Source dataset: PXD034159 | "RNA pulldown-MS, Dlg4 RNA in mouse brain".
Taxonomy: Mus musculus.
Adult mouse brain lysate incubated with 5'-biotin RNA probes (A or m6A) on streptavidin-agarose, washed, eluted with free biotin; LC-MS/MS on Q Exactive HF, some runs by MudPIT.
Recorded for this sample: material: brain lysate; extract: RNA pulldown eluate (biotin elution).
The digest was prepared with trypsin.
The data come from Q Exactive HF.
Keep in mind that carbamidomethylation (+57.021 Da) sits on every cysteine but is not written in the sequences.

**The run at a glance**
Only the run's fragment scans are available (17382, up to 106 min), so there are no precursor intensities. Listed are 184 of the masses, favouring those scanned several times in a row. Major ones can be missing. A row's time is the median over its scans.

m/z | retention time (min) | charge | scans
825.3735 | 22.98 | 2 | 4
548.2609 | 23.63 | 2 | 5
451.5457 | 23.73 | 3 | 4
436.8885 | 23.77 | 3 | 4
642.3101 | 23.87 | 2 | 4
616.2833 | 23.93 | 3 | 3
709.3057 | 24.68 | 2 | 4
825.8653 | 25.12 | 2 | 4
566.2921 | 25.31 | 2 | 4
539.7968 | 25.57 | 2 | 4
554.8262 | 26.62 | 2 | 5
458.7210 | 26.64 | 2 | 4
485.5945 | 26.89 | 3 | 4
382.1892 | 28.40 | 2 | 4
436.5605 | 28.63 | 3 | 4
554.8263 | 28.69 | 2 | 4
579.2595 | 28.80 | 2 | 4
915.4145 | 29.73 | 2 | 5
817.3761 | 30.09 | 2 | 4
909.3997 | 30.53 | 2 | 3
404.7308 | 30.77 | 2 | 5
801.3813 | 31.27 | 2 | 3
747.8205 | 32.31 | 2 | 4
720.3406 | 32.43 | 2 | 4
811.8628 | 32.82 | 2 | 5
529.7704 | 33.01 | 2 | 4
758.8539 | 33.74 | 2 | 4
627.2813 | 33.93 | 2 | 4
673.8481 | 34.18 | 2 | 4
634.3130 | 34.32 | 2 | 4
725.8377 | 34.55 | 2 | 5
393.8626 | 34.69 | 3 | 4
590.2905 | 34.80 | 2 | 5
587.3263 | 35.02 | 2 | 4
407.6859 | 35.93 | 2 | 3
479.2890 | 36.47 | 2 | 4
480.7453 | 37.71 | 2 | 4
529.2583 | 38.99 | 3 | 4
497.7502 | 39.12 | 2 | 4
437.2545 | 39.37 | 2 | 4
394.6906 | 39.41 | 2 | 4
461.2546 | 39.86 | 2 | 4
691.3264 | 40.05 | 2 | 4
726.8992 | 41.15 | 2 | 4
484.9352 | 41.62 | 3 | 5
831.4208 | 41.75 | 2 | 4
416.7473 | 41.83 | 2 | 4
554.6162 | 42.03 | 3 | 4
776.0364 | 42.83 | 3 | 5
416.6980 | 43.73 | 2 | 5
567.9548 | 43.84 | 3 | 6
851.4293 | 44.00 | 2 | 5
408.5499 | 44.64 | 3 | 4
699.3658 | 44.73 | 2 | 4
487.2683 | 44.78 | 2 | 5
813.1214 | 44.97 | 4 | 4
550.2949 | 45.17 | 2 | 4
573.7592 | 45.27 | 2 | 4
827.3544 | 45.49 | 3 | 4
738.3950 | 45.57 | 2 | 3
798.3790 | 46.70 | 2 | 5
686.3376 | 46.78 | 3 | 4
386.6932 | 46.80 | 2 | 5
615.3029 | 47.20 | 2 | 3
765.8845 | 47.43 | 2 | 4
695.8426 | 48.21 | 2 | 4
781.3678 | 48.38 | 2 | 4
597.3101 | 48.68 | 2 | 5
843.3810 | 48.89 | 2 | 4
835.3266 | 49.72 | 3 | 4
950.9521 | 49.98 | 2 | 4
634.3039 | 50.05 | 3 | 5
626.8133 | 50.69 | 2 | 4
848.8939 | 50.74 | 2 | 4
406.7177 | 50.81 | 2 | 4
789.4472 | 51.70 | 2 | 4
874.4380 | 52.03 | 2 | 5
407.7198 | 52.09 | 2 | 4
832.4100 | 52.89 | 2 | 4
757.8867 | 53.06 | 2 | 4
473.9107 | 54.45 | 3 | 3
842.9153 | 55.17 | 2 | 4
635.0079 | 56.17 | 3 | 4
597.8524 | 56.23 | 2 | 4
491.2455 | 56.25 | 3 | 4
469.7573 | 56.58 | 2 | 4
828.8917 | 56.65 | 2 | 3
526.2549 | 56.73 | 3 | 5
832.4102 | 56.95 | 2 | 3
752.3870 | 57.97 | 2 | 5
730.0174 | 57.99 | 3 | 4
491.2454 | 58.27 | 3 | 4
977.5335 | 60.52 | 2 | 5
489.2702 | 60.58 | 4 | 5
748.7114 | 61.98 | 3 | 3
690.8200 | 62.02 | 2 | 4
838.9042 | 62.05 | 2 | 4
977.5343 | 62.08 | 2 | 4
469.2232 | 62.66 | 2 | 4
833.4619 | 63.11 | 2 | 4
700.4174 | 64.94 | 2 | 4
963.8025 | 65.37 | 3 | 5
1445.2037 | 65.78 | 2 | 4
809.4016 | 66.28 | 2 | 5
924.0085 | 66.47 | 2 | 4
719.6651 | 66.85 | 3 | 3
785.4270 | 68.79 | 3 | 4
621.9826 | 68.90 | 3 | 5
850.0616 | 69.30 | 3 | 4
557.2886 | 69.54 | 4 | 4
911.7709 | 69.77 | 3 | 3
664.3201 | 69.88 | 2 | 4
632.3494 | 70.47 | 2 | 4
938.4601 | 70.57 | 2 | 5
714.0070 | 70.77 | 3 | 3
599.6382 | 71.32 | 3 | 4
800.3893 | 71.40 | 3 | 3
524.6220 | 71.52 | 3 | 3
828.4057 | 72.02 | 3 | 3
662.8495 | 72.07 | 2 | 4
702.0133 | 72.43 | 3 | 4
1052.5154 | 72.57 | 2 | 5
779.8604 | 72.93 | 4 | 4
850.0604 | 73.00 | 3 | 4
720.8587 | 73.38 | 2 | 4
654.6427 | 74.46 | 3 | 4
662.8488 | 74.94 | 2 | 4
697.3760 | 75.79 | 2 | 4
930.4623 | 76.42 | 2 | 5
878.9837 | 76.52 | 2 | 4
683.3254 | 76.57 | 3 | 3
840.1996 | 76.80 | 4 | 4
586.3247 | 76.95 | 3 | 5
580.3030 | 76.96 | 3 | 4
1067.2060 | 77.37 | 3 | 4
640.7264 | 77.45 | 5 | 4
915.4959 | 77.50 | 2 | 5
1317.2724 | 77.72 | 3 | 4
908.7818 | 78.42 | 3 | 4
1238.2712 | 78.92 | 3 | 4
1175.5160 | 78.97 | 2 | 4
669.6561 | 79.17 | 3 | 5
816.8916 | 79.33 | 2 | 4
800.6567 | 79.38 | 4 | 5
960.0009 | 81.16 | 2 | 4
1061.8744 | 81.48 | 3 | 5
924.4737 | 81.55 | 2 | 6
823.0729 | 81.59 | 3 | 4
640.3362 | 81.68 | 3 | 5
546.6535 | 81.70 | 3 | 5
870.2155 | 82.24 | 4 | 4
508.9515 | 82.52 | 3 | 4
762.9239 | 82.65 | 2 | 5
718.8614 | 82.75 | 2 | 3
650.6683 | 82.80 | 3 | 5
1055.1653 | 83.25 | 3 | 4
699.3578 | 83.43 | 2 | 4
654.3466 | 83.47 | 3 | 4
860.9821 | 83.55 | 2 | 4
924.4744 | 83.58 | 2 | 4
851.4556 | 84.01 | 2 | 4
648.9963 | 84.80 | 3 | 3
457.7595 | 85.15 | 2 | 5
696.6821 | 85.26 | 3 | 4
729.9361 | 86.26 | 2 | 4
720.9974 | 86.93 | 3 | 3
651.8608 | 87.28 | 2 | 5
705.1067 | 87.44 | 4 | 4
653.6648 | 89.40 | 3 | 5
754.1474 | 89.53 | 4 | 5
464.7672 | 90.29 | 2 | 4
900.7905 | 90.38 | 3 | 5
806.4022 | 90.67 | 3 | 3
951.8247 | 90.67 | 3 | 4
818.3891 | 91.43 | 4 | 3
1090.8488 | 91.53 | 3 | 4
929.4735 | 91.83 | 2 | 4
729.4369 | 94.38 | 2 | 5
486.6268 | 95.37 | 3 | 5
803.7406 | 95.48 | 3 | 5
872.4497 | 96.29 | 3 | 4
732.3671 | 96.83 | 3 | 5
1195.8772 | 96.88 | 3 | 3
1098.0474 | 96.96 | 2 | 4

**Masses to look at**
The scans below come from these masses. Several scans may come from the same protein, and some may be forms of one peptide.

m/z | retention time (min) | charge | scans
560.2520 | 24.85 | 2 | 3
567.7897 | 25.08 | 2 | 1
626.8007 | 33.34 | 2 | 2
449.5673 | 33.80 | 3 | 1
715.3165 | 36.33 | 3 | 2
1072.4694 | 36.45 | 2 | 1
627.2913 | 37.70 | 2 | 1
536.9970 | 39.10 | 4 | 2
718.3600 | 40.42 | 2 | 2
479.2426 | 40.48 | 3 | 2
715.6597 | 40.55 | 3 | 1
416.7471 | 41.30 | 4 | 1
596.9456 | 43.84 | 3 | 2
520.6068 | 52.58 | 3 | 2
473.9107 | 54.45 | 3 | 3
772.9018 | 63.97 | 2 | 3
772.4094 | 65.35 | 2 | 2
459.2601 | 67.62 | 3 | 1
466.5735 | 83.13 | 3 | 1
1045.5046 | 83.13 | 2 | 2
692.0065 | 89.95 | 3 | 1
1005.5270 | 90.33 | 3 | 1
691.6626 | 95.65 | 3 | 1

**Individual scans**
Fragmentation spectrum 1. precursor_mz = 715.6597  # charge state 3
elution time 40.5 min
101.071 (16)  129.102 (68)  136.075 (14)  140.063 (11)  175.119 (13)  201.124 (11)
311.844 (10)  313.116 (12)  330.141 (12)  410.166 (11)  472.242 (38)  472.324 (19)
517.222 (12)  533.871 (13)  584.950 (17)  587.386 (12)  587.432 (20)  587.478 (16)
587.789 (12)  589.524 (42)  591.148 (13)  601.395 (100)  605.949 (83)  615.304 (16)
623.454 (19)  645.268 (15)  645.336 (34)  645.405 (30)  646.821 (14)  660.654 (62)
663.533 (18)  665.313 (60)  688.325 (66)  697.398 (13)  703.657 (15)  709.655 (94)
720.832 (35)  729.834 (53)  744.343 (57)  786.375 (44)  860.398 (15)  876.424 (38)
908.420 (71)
Fragment ions: 175.12 -> y1; 615.30 -> y5; 744.34 -> y6; 472.24 -> y8^2+; 665.31 -> y12^2+; 729.83 -> y13^2+; 786.38 -> y14^2+; 908.42 -> y16^2+; 330.14 -> b4; 720.83 -> y13-18^2+; 876.42 -> y16-64^2+; 313.12 -> b4-17; 410.17 -> b5-17; 101.07 -> a1; 709.66 -> precursor-18^3+
Sequence: QGGSPM(ox)IEGVDDAKEMAHTR, highly likely, 90%

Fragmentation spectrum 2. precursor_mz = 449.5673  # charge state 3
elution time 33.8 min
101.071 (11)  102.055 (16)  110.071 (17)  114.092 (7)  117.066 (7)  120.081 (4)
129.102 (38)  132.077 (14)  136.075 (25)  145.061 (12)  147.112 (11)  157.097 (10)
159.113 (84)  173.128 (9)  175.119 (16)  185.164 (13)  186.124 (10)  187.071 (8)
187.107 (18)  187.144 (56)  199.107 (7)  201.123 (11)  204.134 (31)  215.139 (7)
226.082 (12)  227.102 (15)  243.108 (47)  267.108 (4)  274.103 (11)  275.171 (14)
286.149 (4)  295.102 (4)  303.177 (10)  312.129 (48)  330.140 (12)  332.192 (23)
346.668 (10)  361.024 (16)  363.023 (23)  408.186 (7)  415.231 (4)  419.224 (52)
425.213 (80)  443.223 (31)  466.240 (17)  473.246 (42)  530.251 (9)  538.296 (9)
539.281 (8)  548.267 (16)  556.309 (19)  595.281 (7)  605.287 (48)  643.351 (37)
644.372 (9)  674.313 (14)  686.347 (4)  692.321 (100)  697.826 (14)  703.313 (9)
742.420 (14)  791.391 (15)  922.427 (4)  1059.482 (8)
Fragment ions: 147.11 -> y1; 204.13 -> y2; 275.17 -> y3; 332.19 -> y4; 419.22 -> y5; 548.27 -> y6; 605.29 -> y7; 692.32 -> y8; 791.39 -> y9; 243.11 -> b2; 330.14 -> b3; 443.22 -> b4; 556.31 -> b5; 129.10 -> y1-18; 186.12 -> y2-18; 187.11 -> y2-17; 530.25 -> y6-18; 674.31 -> y8-18; 226.08 -> b2-17; 312.13 -> b3-18; 425.21 -> b4-18; 538.30 -> b5-18; 539.28 -> b5-17; 415.23 -> a4; 117.07 -> internal-SG-28; 145.06 -> internal-SG; 173.13 -> internal-SI-28; 187.07 -> internal-GE; 201.12 -> internal-SI; 274.10 -> internal-SGE; 101.07 -> Imm-Q; 102.06 -> Imm-E
Sequence: NQSIIVSGESGAGK, almost certain, 99%
Probable co-eluting peptide: SVTLPTHHETPEYQR/4 at m/z 449.47, with 175.12 -> y1; 303.18 -> y2; 466.24 -> y3; 595.28 -> y4; 922.43 -> y7; 1059.48 -> y8

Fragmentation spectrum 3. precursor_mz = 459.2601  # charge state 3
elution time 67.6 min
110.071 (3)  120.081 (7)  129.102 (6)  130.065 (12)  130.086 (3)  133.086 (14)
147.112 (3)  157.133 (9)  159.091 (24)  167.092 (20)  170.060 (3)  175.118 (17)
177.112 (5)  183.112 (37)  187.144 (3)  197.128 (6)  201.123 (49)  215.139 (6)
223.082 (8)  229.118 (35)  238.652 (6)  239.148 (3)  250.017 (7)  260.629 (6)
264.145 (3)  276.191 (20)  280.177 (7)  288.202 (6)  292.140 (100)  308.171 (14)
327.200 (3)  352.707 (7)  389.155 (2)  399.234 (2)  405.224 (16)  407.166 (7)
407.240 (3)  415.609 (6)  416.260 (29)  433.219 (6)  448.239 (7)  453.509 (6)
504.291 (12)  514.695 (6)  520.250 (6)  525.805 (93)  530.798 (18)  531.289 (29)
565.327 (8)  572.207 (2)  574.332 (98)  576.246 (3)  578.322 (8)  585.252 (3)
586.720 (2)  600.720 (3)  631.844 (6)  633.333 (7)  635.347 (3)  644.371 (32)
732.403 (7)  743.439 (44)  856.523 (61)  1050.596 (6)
Fragment ions: 175.12 -> y1; 288.20 -> y2; 1050.60 -> y9; 525.81 -> y9^2+; 574.33 -> y10^2+; 631.84 -> y11^2+; 229.12 -> b2; 565.33 -> y10-18^2+; 201.12 -> a2; 327.20 -> internal-PKT; 110.07 -> Imm-H
Sequence: LDPKTGELPHLR, highly likely, 90%

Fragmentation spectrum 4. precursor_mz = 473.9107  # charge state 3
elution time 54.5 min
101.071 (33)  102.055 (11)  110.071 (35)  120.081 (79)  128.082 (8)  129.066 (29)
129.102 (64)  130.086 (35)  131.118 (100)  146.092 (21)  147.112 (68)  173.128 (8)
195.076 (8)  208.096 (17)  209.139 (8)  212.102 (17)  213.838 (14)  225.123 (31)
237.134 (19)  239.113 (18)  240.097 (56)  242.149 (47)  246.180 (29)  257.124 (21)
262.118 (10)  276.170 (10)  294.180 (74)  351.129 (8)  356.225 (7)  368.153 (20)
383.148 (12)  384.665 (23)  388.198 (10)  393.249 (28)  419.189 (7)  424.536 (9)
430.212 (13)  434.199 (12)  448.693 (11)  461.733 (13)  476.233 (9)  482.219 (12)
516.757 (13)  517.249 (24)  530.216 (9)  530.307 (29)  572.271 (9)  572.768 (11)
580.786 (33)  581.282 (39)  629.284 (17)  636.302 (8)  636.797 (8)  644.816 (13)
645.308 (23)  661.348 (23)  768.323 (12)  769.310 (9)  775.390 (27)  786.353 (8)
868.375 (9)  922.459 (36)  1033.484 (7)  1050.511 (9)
Fragment ions: 147.11 -> y1; 294.18 -> y2; 393.25 -> y3; 530.31 -> y4; 661.35 -> y5; 775.39 -> y6; 388.20 -> y6^2+; 922.46 -> y7; 461.73 -> y7^2+; 1050.51 -> y8; 242.15 -> b2; 129.10 -> y1-18; 130.09 -> y1-17; 276.17 -> y2-18; 1033.48 -> y8-17; 517.25 -> y8-17^2+; 581.28 -> y9-17^2+; 645.31 -> y10-17^2+; 225.12 -> b2-17; 209.14 -> internal-HV-28; 237.13 -> internal-HV; 257.12 -> internal-QQ; 262.12 -> internal-FN; 383.15 -> internal-NMH; 482.22 -> internal-NMHV; 530.22 -> internal-FNMH; 101.07 -> Imm-Q; 110.07 -> Imm-H; 120.08 -> Imm-F
Sequence: LQQQFNMHVFK, almost certain, 99%

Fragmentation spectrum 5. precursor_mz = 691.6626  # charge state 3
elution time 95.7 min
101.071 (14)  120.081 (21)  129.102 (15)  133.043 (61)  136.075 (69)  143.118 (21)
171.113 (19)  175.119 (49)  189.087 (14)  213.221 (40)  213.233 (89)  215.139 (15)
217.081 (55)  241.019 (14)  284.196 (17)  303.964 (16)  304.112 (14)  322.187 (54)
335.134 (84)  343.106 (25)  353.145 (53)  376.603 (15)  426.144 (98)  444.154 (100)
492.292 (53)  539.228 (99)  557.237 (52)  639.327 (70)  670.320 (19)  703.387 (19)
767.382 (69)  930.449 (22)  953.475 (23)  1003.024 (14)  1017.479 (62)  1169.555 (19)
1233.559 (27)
Fragment ions: 175.12 -> y1; 322.19 -> y2; 492.29 -> y4; 639.33 -> y5; 767.38 -> y6; 930.45 -> y7; 1017.48 -> y8; 1233.56 -> y10; 343.11 -> b3; 444.15 -> b4; 557.24 -> b5; 670.32 -> b6; 703.39 -> y6-64; 1169.56 -> y10-64; 426.14 -> b4-18; 539.23 -> b5-18; 143.12 -> internal-LG-28; 171.11 -> internal-LG; 189.09 -> internal-SE-28; 215.14 -> internal-TL; 217.08 -> internal-SE; 284.20 -> internal-LLG; 304.11 -> internal-SES; 101.07 -> Imm-Q; 120.08 -> Imm-F; 133.04 -> Imm-C(cam); 136.08 -> Imm-Y
Sequence: (pyro)-QACTLLGISESYQM(ox)GIFR, almost certain, 99%

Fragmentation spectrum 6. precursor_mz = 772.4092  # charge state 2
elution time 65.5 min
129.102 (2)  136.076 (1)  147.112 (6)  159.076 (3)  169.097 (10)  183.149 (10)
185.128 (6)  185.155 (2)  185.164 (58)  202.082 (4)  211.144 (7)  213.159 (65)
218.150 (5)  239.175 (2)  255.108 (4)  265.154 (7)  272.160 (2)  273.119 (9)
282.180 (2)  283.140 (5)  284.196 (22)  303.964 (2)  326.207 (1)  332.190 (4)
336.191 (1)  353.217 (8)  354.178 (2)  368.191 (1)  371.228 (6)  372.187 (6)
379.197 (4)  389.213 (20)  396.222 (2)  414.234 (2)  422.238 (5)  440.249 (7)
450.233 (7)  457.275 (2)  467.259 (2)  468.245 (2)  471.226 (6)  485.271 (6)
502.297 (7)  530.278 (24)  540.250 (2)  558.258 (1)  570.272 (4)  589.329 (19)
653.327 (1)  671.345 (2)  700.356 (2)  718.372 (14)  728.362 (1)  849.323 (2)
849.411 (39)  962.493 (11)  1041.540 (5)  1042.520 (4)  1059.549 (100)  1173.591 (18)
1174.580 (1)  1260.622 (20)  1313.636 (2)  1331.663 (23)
Fragment ions: 147.11 -> y1; 218.15 -> y2; 332.19 -> y3; 389.21 -> y4; 502.30 -> y5; 589.33 -> y6; 718.37 -> y7; 849.41 -> y8; 962.49 -> y9; 1059.55 -> y10; 530.28 -> y10^2+; 1173.59 -> y11; 1260.62 -> y12; 1331.66 -> y13; 213.16 -> b2; 284.20 -> b3; 371.23 -> b4; 485.27 -> b5; 1042.52 -> b10; 129.10 -> y1-18; 372.19 -> y4-17; 700.36 -> y7-18; 1041.54 -> y10-18; 353.22 -> b4-18; 467.26 -> b5-18; 468.25 -> b5-17; 185.16 -> a2; 457.28 -> a5; 159.08 -> internal-AS; 183.15 -> internal-PI-28; 185.13 -> internal-LA; 202.08 -> internal-SN; 211.14 -> internal-PI; 255.11 -> internal-ASN-18; 272.16 -> internal-LAS; 273.12 -> internal-ASN; 471.23 -> internal-PIME; 558.26 -> internal-PIMES; 671.35 -> internal-PIMESI
Sequence: VLASNPIMESIGNAK, almost certain, 99%

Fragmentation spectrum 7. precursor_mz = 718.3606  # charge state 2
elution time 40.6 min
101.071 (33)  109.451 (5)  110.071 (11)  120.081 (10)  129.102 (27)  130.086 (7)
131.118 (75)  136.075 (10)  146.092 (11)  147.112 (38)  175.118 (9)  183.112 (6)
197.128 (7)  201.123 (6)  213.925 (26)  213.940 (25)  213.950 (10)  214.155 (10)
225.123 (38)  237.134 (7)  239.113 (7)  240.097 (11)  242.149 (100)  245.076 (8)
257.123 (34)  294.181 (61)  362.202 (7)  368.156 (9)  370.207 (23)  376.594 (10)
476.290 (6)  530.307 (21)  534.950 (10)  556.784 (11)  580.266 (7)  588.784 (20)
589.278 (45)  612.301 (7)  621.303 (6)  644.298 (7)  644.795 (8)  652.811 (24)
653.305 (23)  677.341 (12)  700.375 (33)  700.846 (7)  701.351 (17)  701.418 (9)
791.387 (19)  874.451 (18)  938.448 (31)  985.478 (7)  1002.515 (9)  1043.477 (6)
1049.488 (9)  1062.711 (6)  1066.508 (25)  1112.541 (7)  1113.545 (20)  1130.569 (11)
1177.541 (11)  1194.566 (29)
Compared with scan 4, this peptide measures about 16.00 Da heavier. The peaks in common include that scan's b2, y1, y2 and y4. Shifted by that mass: scan 4's y5 to 677.34, y6 to 791.39, y7 to 938.45, y8 to 1066.51.
Fragment ions: 147.11 -> y1; 294.18 -> y2; 530.31 -> y4; 677.34 -> y5; 791.39 -> y6; 938.45 -> y7; 1066.51 -> y8; 1194.57 -> y9; 242.15 -> b2; 370.21 -> b3; 1043.48 -> b8; 129.10 -> y1-18; 130.09 -> y1-17; 874.45 -> y7-64; 1002.52 -> y8-64; 1049.49 -> y8-17; 1130.57 -> y9-64; 1177.54 -> y9-17; 589.28 -> y9-17^2+; 653.31 -> y10-17^2+; 225.12 -> b2-17; 214.16 -> a2; 237.13 -> internal-HV; 257.12 -> internal-QQ; 101.07 -> Imm-Q; 110.07 -> Imm-H; 120.08 -> Imm-F
Sequence: LQQQFNM(ox)HVFK, almost certain, 99%

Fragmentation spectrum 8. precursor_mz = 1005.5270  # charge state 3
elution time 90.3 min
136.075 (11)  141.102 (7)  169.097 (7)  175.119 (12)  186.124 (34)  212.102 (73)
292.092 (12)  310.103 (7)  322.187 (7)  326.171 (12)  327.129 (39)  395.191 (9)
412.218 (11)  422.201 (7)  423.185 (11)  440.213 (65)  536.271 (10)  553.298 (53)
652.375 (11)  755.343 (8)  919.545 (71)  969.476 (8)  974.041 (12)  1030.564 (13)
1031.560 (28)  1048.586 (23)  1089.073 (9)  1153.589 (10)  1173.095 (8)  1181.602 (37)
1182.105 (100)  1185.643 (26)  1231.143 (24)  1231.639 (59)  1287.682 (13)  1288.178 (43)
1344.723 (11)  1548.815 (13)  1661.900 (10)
Fragment ions: 175.12 -> y1; 919.55 -> y8; 1048.59 -> y9; 1185.64 -> y10; 1548.82 -> y13; 1661.90 -> y14; 974.04 -> y17^2+; 1031.56 -> y18^2+; 1089.07 -> y19^2+; 1153.59 -> y20^2+; 1231.64 -> y22^2+; 1288.18 -> y23^2+; 1344.72 -> y24^2+; 212.10 -> b2; 327.13 -> b3; 440.21 -> b4; 553.30 -> b5; 652.38 -> b6; 1182.11 -> b22^2+; 1030.56 -> y9-18; 310.10 -> b3-17; 422.20 -> b4-18; 423.19 -> b4-17; 536.27 -> b5-17; 1173.10 -> b22-18^2+; 412.22 -> a4; 141.10 -> internal-PA-28; 169.10 -> internal-PA; 326.17 -> internal-PDI; 136.08 -> Imm-Y
Sequence: NPDILVGEN(deam)DLTALSYLHEPAVLHNLR, more likely than not, 75%; NPDILVGENDLTALSYLHEPAVLHNLR isolated at M+1, less likely, 10%
Either deamidation, or the instrument picked a heavier isotope.

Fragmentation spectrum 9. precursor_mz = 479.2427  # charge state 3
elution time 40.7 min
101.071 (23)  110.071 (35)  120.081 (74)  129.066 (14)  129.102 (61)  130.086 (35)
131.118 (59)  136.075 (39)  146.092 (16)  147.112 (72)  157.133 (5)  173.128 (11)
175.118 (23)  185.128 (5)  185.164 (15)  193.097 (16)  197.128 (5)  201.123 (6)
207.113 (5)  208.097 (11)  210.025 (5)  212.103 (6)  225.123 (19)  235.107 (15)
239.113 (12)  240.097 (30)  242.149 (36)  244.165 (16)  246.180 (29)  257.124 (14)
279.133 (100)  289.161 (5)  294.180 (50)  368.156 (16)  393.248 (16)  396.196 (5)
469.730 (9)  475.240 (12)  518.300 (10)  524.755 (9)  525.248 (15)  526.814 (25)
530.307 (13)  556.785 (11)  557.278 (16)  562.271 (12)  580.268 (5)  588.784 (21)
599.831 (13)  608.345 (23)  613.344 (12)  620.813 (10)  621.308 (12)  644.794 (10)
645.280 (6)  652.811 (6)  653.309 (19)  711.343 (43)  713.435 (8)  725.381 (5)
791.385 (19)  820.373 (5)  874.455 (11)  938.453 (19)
The same neutral mass as scan 7, at another charge and at about the same time. Shared peaks include that scan's b2, y1, y2, y4, y6 and y7.
Fragment ions: 147.11 -> y1; 294.18 -> y2; 393.25 -> y3; 197.13 -> y3^2+; 530.31 -> y4; 791.39 -> y6; 396.20 -> y6^2+; 938.45 -> y7; 469.73 -> y7^2+; 242.15 -> b2; 129.10 -> y1-18; 130.09 -> y1-17; 613.34 -> y5-64; 874.46 -> y7-64; 525.25 -> y8-17^2+; 653.31 -> y10-17^2+; 225.12 -> b2-17; 101.07 -> Imm-Q; 110.07 -> Imm-H; 120.08 -> Imm-F
Sequence: LQQQFNM(ox)HVFK, almost certain, 99%

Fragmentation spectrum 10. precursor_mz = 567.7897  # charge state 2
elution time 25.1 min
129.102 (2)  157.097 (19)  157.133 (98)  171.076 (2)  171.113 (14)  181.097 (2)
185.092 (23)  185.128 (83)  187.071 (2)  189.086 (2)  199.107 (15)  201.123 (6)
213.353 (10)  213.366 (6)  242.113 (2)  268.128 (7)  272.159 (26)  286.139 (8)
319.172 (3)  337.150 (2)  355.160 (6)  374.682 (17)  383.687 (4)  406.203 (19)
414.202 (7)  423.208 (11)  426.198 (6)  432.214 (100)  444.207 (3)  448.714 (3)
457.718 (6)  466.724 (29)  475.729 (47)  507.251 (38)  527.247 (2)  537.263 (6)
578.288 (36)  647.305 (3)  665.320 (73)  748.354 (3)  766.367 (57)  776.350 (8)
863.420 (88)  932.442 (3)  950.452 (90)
Fragment ions: 319.17 -> y3; 406.20 -> y4; 507.25 -> y5; 578.29 -> y6; 665.32 -> y7; 766.37 -> y8; 383.69 -> y8^2+; 863.42 -> y9; 432.21 -> y9^2+; 950.45 -> y10; 475.73 -> y10^2+; 185.13 -> b2; 272.16 -> b3; 647.31 -> y7-18; 748.35 -> y8-18; 374.68 -> y8-18^2+; 423.21 -> y9-18^2+; 932.44 -> y10-18; 466.72 -> y10-18^2+; 157.13 -> a2; 157.10 -> internal-SP-28; 171.08 -> internal-TS-18; 171.11 -> internal-PT-28; 181.10 -> internal-PT-18; 185.09 -> internal-SP; 189.09 -> internal-TS; 199.11 -> internal-PT; 201.12 -> internal-IS; 268.13 -> internal-SPT-18; 286.14 -> internal-SPT
Sequence: AISPTSATSSGR, almost certain, 99%

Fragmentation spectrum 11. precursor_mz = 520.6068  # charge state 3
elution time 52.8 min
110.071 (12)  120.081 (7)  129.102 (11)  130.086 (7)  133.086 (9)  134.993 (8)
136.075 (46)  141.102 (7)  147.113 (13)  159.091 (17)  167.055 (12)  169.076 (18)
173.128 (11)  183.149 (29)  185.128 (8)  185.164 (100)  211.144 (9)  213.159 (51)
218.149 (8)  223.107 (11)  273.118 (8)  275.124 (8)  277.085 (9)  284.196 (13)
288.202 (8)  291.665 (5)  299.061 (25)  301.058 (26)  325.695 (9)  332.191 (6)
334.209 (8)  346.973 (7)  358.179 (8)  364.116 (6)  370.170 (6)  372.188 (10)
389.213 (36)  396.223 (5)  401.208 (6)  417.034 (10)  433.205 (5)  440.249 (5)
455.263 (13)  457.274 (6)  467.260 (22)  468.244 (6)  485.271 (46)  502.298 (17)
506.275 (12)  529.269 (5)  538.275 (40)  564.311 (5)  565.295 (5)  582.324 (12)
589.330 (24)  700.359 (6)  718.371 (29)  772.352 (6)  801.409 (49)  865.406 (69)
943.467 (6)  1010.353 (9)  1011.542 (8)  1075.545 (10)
Against scan 6, this peptide measures about 15.99 Da heavier. Recurring here: that scan's b5, y1, y2, y3, y4, y5, y6 and y7. Moved by the same mass, divided by the ion's charge: scan 6's y8 to 865.41, y10 to 1075.55, y10^2+ to 538.28.
Fragment ions: 147.11 -> y1; 218.15 -> y2; 332.19 -> y3; 389.21 -> y4; 502.30 -> y5; 589.33 -> y6; 718.37 -> y7; 865.41 -> y8; 433.21 -> y8^2+; 1075.55 -> y10; 538.28 -> y10^2+; 213.16 -> b2; 284.20 -> b3; 485.27 -> b5; 582.32 -> b6; 129.10 -> y1-18; 130.09 -> y1-17; 372.19 -> y4-17; 700.36 -> y7-18; 801.41 -> y8-64; 401.21 -> y8-64^2+; 1011.54 -> y10-64; 506.28 -> y10-64^2+; 529.27 -> y10-18^2+; 467.26 -> b5-18; 468.24 -> b5-17; 564.31 -> b6-18; 565.30 -> b6-17; 185.16 -> a2; 457.27 -> a5; 183.15 -> internal-PI-28; 185.13 -> internal-LA; 211.14 -> internal-PI; 273.12 -> internal-ASN; 277.09 -> internal-M(ox)E; 358.18 -> internal-PIM(ox); 364.12 -> internal-M(ox)ES; 370.17 -> internal-ASNP
Sequence: VLASNPIM(ox)ESIGNAK, almost certain, 99%

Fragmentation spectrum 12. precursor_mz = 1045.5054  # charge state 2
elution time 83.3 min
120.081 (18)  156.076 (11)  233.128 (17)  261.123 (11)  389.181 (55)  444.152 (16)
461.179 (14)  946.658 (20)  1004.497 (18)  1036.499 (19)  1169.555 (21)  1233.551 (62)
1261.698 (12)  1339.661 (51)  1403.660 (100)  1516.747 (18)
Fragment ions: 1233.55 -> y10; 1403.66 -> y12; 1516.75 -> y13; 461.18 -> b4; 1169.56 -> y10-64; 1339.66 -> y12-64; 444.15 -> b4-17; 1036.50 -> precursor-18^2+; 120.08 -> Imm-F
Sequence: QACTLLGISESYQM(ox)GIFR, about even, 60%

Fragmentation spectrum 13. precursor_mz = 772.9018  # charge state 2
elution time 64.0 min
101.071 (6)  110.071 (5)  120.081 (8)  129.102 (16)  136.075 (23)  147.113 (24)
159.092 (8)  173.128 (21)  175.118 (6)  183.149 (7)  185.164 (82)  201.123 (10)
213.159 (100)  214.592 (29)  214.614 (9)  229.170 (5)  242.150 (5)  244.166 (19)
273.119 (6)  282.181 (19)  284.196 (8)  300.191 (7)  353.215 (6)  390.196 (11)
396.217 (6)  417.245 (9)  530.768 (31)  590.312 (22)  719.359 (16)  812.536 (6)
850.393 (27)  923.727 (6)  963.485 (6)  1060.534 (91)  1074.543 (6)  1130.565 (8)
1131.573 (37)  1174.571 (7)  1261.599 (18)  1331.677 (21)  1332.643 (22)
Against scan 6, this peptide measures about 0.99 Da heavier. Shared peaks include scan 6's b2, b3 and y1. Shifted by that mass: that scan's y4 to 390.20, y6 to 590.31, y7 to 719.36, y8 to 850.39, y9 to 963.49.
Fragment ions: 147.11 -> y1; 390.20 -> y4; 590.31 -> y6; 719.36 -> y7; 850.39 -> y8; 963.49 -> y9; 1060.53 -> y10; 530.77 -> y10^2+; 1174.57 -> y11; 1261.60 -> y12; 1332.64 -> y13; 213.16 -> b2; 284.20 -> b3; 129.10 -> y1-18; 201.12 -> y2-17; 353.22 -> b4-18; 185.16 -> a2; 273.12 -> internal-ASN
Sequence: VLASNPIMESIGN(deam)AK, highly likely, 90%

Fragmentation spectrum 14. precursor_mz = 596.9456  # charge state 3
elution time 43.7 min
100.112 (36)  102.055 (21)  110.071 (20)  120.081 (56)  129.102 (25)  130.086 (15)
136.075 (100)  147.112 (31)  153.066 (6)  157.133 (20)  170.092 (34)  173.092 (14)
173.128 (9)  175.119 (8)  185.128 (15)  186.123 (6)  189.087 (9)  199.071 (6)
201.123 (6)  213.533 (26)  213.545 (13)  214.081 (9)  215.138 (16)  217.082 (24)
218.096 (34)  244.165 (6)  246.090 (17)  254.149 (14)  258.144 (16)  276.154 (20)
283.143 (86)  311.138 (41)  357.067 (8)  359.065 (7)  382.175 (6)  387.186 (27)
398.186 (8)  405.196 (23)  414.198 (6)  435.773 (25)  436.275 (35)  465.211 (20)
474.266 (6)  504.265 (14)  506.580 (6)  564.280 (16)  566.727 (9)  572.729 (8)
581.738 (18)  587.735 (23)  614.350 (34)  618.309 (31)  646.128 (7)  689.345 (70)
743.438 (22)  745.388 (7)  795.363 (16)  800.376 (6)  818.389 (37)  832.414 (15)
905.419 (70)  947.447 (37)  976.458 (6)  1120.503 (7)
Fragment ions: 147.11 -> y1; 276.15 -> y2; 405.20 -> y3; 504.27 -> y4; 618.31 -> y5; 689.35 -> y6; 818.39 -> y7; 905.42 -> y8; 976.46 -> y9; 1120.50 -> y11; 311.14 -> b2; 382.18 -> b3; 129.10 -> y1-18; 130.09 -> y1-17; 258.14 -> y2-18; 387.19 -> y3-18; 800.38 -> y7-18; 465.21 -> b4-18; 564.28 -> b5-18; 795.36 -> b8-18; 283.14 -> a2; 173.09 -> internal-AT; 173.13 -> internal-TV-28; 189.09 -> internal-SE-28; 199.07 -> internal-SE-18; 201.12 -> internal-TV; 217.08 -> internal-SE; 414.20 -> internal-EANV; 102.06 -> Imm-E; 120.08 -> Imm-F; 136.08 -> Imm-Y
Sequence: YFATVSGSASEANVEEK, almost certain, 99%

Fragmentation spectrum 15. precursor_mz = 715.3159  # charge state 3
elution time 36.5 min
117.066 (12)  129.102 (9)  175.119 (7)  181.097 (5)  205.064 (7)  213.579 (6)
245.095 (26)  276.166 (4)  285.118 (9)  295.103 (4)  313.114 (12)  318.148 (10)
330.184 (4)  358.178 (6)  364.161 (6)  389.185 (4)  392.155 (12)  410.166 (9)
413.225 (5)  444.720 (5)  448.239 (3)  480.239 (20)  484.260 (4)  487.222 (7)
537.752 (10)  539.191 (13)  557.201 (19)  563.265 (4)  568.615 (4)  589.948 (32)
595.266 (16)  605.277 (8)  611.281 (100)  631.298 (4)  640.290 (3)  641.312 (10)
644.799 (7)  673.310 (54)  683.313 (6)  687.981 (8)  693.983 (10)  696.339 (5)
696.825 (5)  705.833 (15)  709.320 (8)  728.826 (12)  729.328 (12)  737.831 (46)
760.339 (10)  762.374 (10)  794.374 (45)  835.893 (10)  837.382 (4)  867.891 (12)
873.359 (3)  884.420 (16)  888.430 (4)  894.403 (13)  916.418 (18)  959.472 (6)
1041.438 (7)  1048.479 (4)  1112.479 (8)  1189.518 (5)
Fragment ions: 175.12 -> y1; 276.17 -> y2; 413.23 -> y3; 484.26 -> y4; 631.30 -> y5; 760.34 -> y6; 888.43 -> y7; 444.72 -> y7^2+; 959.47 -> y8; 480.24 -> y8^2+; 537.75 -> y9^2+; 1189.52 -> y10; 595.27 -> y10^2+; 644.80 -> y11^2+; 673.31 -> y12^2+; 737.83 -> y13^2+; 794.37 -> y14^2+; 867.89 -> y15^2+; 916.42 -> y16^2+; 640.29 -> y17^3+; 313.11 -> b4; 410.17 -> b5; 557.20 -> b6; 696.34 -> y6-64; 448.24 -> y8-64^2+; 563.27 -> y10-64^2+; 641.31 -> y12-64^2+; 705.83 -> y13-64^2+; 728.83 -> y13-18^2+; 762.37 -> y14-64^2+; 835.89 -> y15-64^2+; 884.42 -> y16-64^2+; 295.10 -> b4-18; 392.16 -> b5-18; 539.19 -> b6-18; 285.12 -> a4; 693.98 -> precursor-64^3+; 245.10 -> internal-PM(ox); 358.18 -> internal-PM(ox)I; 487.22 -> internal-PM(ox)IE; 729.33 -> y13-18^2+ isotope
Sequence: (pyro)-QGGSPM(ox)IEGVDDAKEM(ox)AHTR, almost certain, 99%

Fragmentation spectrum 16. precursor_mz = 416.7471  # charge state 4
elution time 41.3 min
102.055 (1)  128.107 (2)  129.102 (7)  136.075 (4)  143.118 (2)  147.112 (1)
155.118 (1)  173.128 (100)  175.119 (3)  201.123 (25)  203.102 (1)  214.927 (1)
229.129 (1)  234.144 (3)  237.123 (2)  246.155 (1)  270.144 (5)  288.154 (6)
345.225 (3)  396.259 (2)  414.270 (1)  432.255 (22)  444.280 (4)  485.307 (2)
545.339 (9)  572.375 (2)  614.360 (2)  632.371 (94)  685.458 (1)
Fragment ions: 147.11 -> y1; 234.14 -> y2; 444.28 -> y4; 572.38 -> y5; 685.46 -> y6; 414.27 -> b4; 485.31 -> b5; 129.10 -> y1-18; 396.26 -> b4-18; 102.06 -> Imm-E; 136.08 -> Imm-Y
Sequence: KLATATETYIKPISK, highly likely, 90%

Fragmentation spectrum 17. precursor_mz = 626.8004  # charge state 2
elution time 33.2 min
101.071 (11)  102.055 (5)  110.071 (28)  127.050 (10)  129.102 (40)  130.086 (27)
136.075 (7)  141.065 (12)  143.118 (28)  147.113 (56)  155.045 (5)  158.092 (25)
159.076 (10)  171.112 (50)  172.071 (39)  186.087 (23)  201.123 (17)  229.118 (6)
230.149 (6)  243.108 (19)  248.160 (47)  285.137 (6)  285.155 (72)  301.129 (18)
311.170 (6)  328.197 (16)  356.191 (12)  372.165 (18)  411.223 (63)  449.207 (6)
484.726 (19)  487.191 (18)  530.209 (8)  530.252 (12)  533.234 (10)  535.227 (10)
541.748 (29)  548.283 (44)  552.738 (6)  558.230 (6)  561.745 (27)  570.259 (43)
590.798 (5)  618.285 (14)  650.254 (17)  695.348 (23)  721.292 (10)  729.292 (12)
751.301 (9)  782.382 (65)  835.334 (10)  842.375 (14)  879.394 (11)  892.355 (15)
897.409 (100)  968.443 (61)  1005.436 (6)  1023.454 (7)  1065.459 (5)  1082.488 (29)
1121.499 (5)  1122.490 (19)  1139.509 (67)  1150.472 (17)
Fragment ions: 147.11 -> y1; 248.16 -> y2; 411.22 -> y3; 548.28 -> y4; 695.35 -> y5; 782.38 -> y6; 897.41 -> y7; 449.21 -> y7^2+; 968.44 -> y8; 484.73 -> y8^2+; 1082.49 -> y9; 541.75 -> y9^2+; 1139.51 -> y10; 570.26 -> y10^2+; 171.11 -> b2; 285.16 -> b3; 356.19 -> b4; 842.38 -> b8; 1005.44 -> b9; 129.10 -> y1-18; 130.09 -> y1-17; 230.15 -> y2-18; 879.39 -> y7-18; 1065.46 -> y9-17; 533.23 -> y9-17^2+; 1121.50 -> y10-18; 1122.49 -> y10-17; 561.75 -> y10-17^2+; 143.12 -> a2; 328.20 -> a4; 618.29 -> precursor-17^2+; 158.09 -> internal-NA-28; 172.07 -> internal-GN; 186.09 -> internal-NA; 243.11 -> internal-GNA; 301.13 -> internal-HY; 372.17 -> internal-SFH; 487.19 -> internal-DSFH; 535.23 -> internal-SFHY; 110.07 -> Imm-H; 136.08 -> Imm-Y
Sequence: LGNADSFHYTK, almost certain, 99%

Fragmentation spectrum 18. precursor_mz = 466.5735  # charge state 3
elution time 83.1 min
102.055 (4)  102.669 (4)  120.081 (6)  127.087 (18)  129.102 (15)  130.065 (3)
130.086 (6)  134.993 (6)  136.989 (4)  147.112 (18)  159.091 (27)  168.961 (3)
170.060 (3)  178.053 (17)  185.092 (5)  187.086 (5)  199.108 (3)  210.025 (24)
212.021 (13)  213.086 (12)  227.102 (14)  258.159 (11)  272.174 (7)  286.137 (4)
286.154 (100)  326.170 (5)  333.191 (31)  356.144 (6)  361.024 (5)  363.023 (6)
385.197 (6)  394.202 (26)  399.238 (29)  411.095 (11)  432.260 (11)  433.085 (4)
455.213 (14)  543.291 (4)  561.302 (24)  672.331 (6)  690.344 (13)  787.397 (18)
Fragment ions: 147.11 -> y1; 333.19 -> y2; 432.26 -> y3; 561.30 -> y4; 690.34 -> y5; 787.40 -> y6; 394.20 -> y6^2+; 286.15 -> b2; 399.24 -> b3; 129.10 -> y1-18; 130.09 -> y1-17; 543.29 -> y4-18; 672.33 -> y5-18; 385.20 -> y6-18^2+; 258.16 -> a2; 185.09 -> internal-PD-28; 199.11 -> internal-PE-28; 213.09 -> internal-PD; 227.10 -> internal-PE; 326.17 -> internal-IPD; 356.14 -> internal-PEE; 455.21 -> internal-PEEV; 102.06 -> Imm-E; 159.09 -> Imm-W
Sequence: VWIPDPEEVWK, almost certain, 99%

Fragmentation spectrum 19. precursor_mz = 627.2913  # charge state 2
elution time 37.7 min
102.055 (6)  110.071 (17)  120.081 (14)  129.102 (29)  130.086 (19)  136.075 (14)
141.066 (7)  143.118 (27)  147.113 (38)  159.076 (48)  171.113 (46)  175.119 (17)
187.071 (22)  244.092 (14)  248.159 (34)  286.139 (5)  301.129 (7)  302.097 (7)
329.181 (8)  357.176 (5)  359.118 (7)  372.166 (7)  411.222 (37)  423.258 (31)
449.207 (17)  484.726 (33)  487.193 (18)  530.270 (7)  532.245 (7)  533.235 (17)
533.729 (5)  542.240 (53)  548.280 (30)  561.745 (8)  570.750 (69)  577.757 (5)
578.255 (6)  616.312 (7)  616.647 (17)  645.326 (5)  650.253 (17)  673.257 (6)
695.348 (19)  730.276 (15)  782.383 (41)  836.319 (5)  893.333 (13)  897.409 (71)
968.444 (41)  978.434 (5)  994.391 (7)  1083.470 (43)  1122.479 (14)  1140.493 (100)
Compared with scan 17, the neutral mass is about 0.98 Da heavier. Shared peaks include scan 17's y3, y4, y5, y6, y7, y7^2+, y8 and y8^2+. Moved by the same mass, divided by the ion's charge: that scan's b3 to 286.14, b4 to 357.18, y9 to 1083.47, y9^2+ to 542.24, y10 to 1140.49.
Fragment ions: 147.11 -> y1; 248.16 -> y2; 411.22 -> y3; 548.28 -> y4; 695.35 -> y5; 782.38 -> y6; 897.41 -> y7; 449.21 -> y7^2+; 968.44 -> y8; 484.73 -> y8^2+; 1083.47 -> y9; 542.24 -> y9^2+; 1140.49 -> y10; 570.75 -> y10^2+; 171.11 -> b2; 286.14 -> b3; 357.18 -> b4; 129.10 -> y1-18; 130.09 -> y1-17; 530.27 -> y4-18; 533.24 -> y9-18^2+; 533.73 -> y9-17^2+; 1122.48 -> y10-18; 561.75 -> y10-18^2+; 143.12 -> a2; 329.18 -> a4; 159.08 -> internal-N(deam)A-28; 187.07 -> internal-N(deam)A; 244.09 -> internal-GN(deam)A; 301.13 -> internal-HY; 302.10 -> internal-N(deam)AD; 359.12 -> internal-GN(deam)AD; 372.17 -> internal-SFH; 487.19 -> internal-DSFH; 110.07 -> Imm-H; 120.08 -> Imm-F; 136.08 -> Imm-Y
Sequence: LGN(deam)ADSFHYTK, almost certain, 99%

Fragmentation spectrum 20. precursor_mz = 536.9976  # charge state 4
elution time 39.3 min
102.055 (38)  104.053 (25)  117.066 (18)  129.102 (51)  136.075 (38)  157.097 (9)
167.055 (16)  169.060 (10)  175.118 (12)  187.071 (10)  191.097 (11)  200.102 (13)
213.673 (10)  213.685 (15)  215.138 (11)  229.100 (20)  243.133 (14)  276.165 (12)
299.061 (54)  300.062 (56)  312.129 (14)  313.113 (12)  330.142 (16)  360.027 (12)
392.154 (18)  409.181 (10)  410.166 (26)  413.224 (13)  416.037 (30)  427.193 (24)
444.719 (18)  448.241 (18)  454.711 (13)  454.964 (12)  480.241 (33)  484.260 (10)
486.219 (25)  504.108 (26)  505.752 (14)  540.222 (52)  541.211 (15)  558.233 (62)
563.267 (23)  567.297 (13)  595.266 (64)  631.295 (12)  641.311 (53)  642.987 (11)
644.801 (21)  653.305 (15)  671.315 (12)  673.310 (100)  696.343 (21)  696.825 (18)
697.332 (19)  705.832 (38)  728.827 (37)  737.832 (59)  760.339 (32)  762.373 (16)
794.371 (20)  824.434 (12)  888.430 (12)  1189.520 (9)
Relative to scan 15, this peptide measures about 1.04 Da heavier. The peaks in common include that scan's y7^2+, y8^2+, y10, y10^2+, y11^2+, y12^2+, y13^2+ and y14^2+. Moved by the same mass: that scan's b6 to 558.23.
Fragment ions: 175.12 -> y1; 276.17 -> y2; 413.22 -> y3; 484.26 -> y4; 631.30 -> y5; 760.34 -> y6; 888.43 -> y7; 444.72 -> y7^2+; 480.24 -> y8^2+; 1189.52 -> y10; 595.27 -> y10^2+; 644.80 -> y11^2+; 673.31 -> y12^2+; 737.83 -> y13^2+; 794.37 -> y14^2+; 330.14 -> b4; 427.19 -> b5; 558.23 -> b6; 671.32 -> b7; 567.30 -> y5-64; 696.34 -> y6-64; 824.43 -> y7-64; 448.24 -> y8-64^2+; 563.27 -> y10-64^2+; 641.31 -> y12-64^2+; 705.83 -> y13-64^2+; 728.83 -> y13-18^2+; 762.37 -> y14-64^2+; 169.06 -> b2-17; 312.13 -> b4-18; 313.11 -> b4-17; 409.18 -> b5-18; 410.17 -> b5-17; 540.22 -> b6-18; 541.21 -> b6-17; 653.31 -> b7-18; 129.10 -> internal-GV-28; 157.10 -> internal-GV; 187.07 -> internal-EG; 215.14 -> internal-IE-28; 229.10 -> internal-PM; 243.13 -> internal-IE; 102.06 -> Imm-E; 104.05 -> Imm-M
Sequence: QGGSPMIEGVDDAKEM(ox)AHTR, almost certain, 99%

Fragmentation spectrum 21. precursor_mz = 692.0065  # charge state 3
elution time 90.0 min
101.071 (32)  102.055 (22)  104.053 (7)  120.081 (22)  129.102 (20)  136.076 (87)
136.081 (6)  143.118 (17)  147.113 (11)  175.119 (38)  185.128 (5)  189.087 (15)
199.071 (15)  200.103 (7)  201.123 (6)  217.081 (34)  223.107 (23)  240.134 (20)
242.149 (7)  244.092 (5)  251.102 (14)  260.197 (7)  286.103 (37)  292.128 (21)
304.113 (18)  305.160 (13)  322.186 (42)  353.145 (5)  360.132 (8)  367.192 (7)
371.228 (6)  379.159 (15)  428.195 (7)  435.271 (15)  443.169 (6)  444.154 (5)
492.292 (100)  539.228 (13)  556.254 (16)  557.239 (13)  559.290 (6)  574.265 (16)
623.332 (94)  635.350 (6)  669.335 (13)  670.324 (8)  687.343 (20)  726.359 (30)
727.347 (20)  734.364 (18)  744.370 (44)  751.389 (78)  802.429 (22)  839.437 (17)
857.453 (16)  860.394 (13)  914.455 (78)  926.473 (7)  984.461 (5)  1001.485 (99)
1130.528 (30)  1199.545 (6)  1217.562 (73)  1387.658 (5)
Relative to scan 5, the neutral mass is about 1.03 Da heavier. Recurring here: scan 5's y1, y2 and y4.
Fragment ions: 175.12 -> y1; 322.19 -> y2; 435.27 -> y3; 492.29 -> y4; 623.33 -> y5; 751.39 -> y6; 914.46 -> y7; 1001.49 -> y8; 1130.53 -> y9; 1217.56 -> y10; 1387.66 -> y12; 200.10 -> b2; 360.13 -> b3; 574.27 -> b5; 687.34 -> b6; 744.37 -> b7; 857.45 -> b8; 305.16 -> y2-17; 734.36 -> y6-17; 984.46 -> y8-17; 1199.55 -> y10-18; 443.17 -> b4-18; 444.15 -> b4-17; 556.25 -> b5-18; 557.24 -> b5-17; 669.34 -> b6-18; 670.32 -> b6-17; 726.36 -> b7-18; 727.35 -> b7-17; 839.44 -> b8-18; 926.47 -> b9-18; 101.07 -> a1; 189.09 -> internal-SE-28; 199.07 -> internal-SE-18; 201.12 -> internal-IS; 217.08 -> internal-SE; 223.11 -> internal-SY-28; 251.10 -> internal-SY; 286.10 -> internal-SES-18; 292.13 -> internal-YQ; 304.11 -> internal-SES; 371.23 -> internal-LGIS; 379.16 -> internal-SYQ; 102.06 -> Imm-E; 104.05 -> Imm-M; 120.08 -> Imm-F; 136.08 -> Imm-Y
Sequence: QACTLLGISESYQMGIFR, almost certain, 99%

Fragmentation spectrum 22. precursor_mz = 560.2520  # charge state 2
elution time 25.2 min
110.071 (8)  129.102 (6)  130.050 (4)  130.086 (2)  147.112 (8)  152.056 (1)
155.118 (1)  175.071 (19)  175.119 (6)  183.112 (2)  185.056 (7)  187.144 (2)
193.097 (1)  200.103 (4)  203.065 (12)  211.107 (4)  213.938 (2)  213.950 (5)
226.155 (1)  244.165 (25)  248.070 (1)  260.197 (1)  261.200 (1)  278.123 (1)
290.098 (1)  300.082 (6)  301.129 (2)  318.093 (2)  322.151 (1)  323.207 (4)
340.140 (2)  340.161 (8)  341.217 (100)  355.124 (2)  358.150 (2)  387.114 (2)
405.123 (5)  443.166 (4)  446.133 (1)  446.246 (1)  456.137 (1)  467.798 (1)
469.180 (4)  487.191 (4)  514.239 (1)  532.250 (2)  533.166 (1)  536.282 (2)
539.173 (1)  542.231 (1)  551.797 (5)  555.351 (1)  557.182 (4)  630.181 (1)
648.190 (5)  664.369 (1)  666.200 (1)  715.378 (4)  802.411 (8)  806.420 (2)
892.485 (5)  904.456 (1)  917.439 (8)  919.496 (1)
Fragment ions: 147.11 -> y1; 244.17 -> y2; 341.22 -> y3; 555.35 -> y5; 715.38 -> y6; 802.41 -> y7; 917.44 -> y8; 203.07 -> b2; 318.09 -> b3; 405.12 -> b4; 666.20 -> b6; 129.10 -> y1-18; 130.09 -> y1-17; 226.16 -> y2-18; 323.21 -> y3-18; 185.06 -> b2-18; 300.08 -> b3-18; 387.11 -> b4-18; 648.19 -> b6-18; 175.07 -> a2; 290.10 -> a3; 248.07 -> internal-SC
Sequence: DSDSCTIPPK, almost certain, 99%

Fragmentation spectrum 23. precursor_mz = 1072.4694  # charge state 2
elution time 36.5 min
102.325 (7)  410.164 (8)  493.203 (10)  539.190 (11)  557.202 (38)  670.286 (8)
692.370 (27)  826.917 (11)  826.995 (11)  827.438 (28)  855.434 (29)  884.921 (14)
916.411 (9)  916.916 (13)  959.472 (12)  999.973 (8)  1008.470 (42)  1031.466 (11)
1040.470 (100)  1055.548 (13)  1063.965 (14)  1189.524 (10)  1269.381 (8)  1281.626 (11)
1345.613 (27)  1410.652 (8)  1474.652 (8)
Same neutral mass as scan 15, at another charge and at about the same time. The peaks in common include scan 15's b5, b6, y8, y10 and y16^2+.
Fragment ions: 959.47 -> y8; 1189.52 -> y10; 1345.61 -> y12; 1474.65 -> y13; 916.41 -> y16^2+; 410.16 -> b5; 557.20 -> b6; 670.29 -> b7; 1410.65 -> y13-64; 493.20 -> b6-64; 539.19 -> b6-18; 1040.47 -> precursor-64^2+; 1063.97 -> precursor-17^2+; 916.92 -> y16^2+ isotope
Sequence: (pyro)-QGGSPM(ox)IEGVDDAKEM(ox)AHTR, highly likely, 90%

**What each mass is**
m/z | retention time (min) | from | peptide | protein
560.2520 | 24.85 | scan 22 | DSDSCTIPPK | Myo5a
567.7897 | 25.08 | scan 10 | AISPTSATSSGR | Myo5a
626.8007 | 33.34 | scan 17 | LGNADSFHYTK | Myo5a
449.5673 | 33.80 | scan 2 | NQSIIVSGESGAGK | Myo5a (or a close relative)
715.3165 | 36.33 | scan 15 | (pyro)-QGGSPM(ox)IEGVDDAKEM(ox)AHTR | Myo5a
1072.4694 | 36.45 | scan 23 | (pyro)-QGGSPM(ox)IEGVDDAKEM(ox)AHTR | Myo5a
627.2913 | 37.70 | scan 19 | LGN(deam)ADSFHYTK | Myo5a
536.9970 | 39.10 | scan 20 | QGGSPMIEGVDDAKEM(ox)AHTR | Myo5a
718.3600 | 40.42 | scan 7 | LQQQFNM(ox)HVFK | Myo5a
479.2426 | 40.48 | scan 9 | LQQQFNM(ox)HVFK | Myo5a
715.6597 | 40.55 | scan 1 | QGGSPM(ox)IEGVDDAKEMAHTR | Myo5a
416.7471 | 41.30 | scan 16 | KLATATETYIKPISK | Myo5a
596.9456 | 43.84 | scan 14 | YFATVSGSASEANVEEK | Myo5a
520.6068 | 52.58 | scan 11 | VLASNPIM(ox)ESIGNAK | Myo5a
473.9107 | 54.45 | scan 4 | LQQQFNMHVFK | Myo5a
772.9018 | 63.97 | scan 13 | VLASNPIMESIGN(deam)AK | Myo5a
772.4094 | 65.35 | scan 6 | VLASNPIMESIGNAK | Myo5a
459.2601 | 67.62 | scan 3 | LDPKTGELPHLR | Myo5a
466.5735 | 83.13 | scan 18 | VWIPDPEEVWK | Myo5a
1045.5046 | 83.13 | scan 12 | QACTLLGISESYQM(ox)GIFR (uncertain) | Myo5a, if the peptide is right
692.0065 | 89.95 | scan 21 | QACTLLGISESYQMGIFR | Myo5a
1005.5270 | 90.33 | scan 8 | NPDILVGEN(deam)DLTALSYLHEPAVLHNLR (uncertain) | Myo5a
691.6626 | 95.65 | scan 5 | (pyro)-QACTLLGISESYQM(ox)GIFR | Myo5a

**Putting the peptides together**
- Scans 1, 2, 3, 4, 5, 6, 7, 8, 9, 10, 11, 13, 14, 15, 16, 17, 18, 19, 20, 21, 22 and 23: 13 peptides of Unconventional myosin-Va (Myo5a, Q99104). These scans cover residues 13-23, 52-90, 156-169, 179-210, 279-327, 344-353, 379-393, 461-471 and 598-609 of its 1853 residues. 1 of the peptides could also come from a close relative. Scan 12 may belong here too.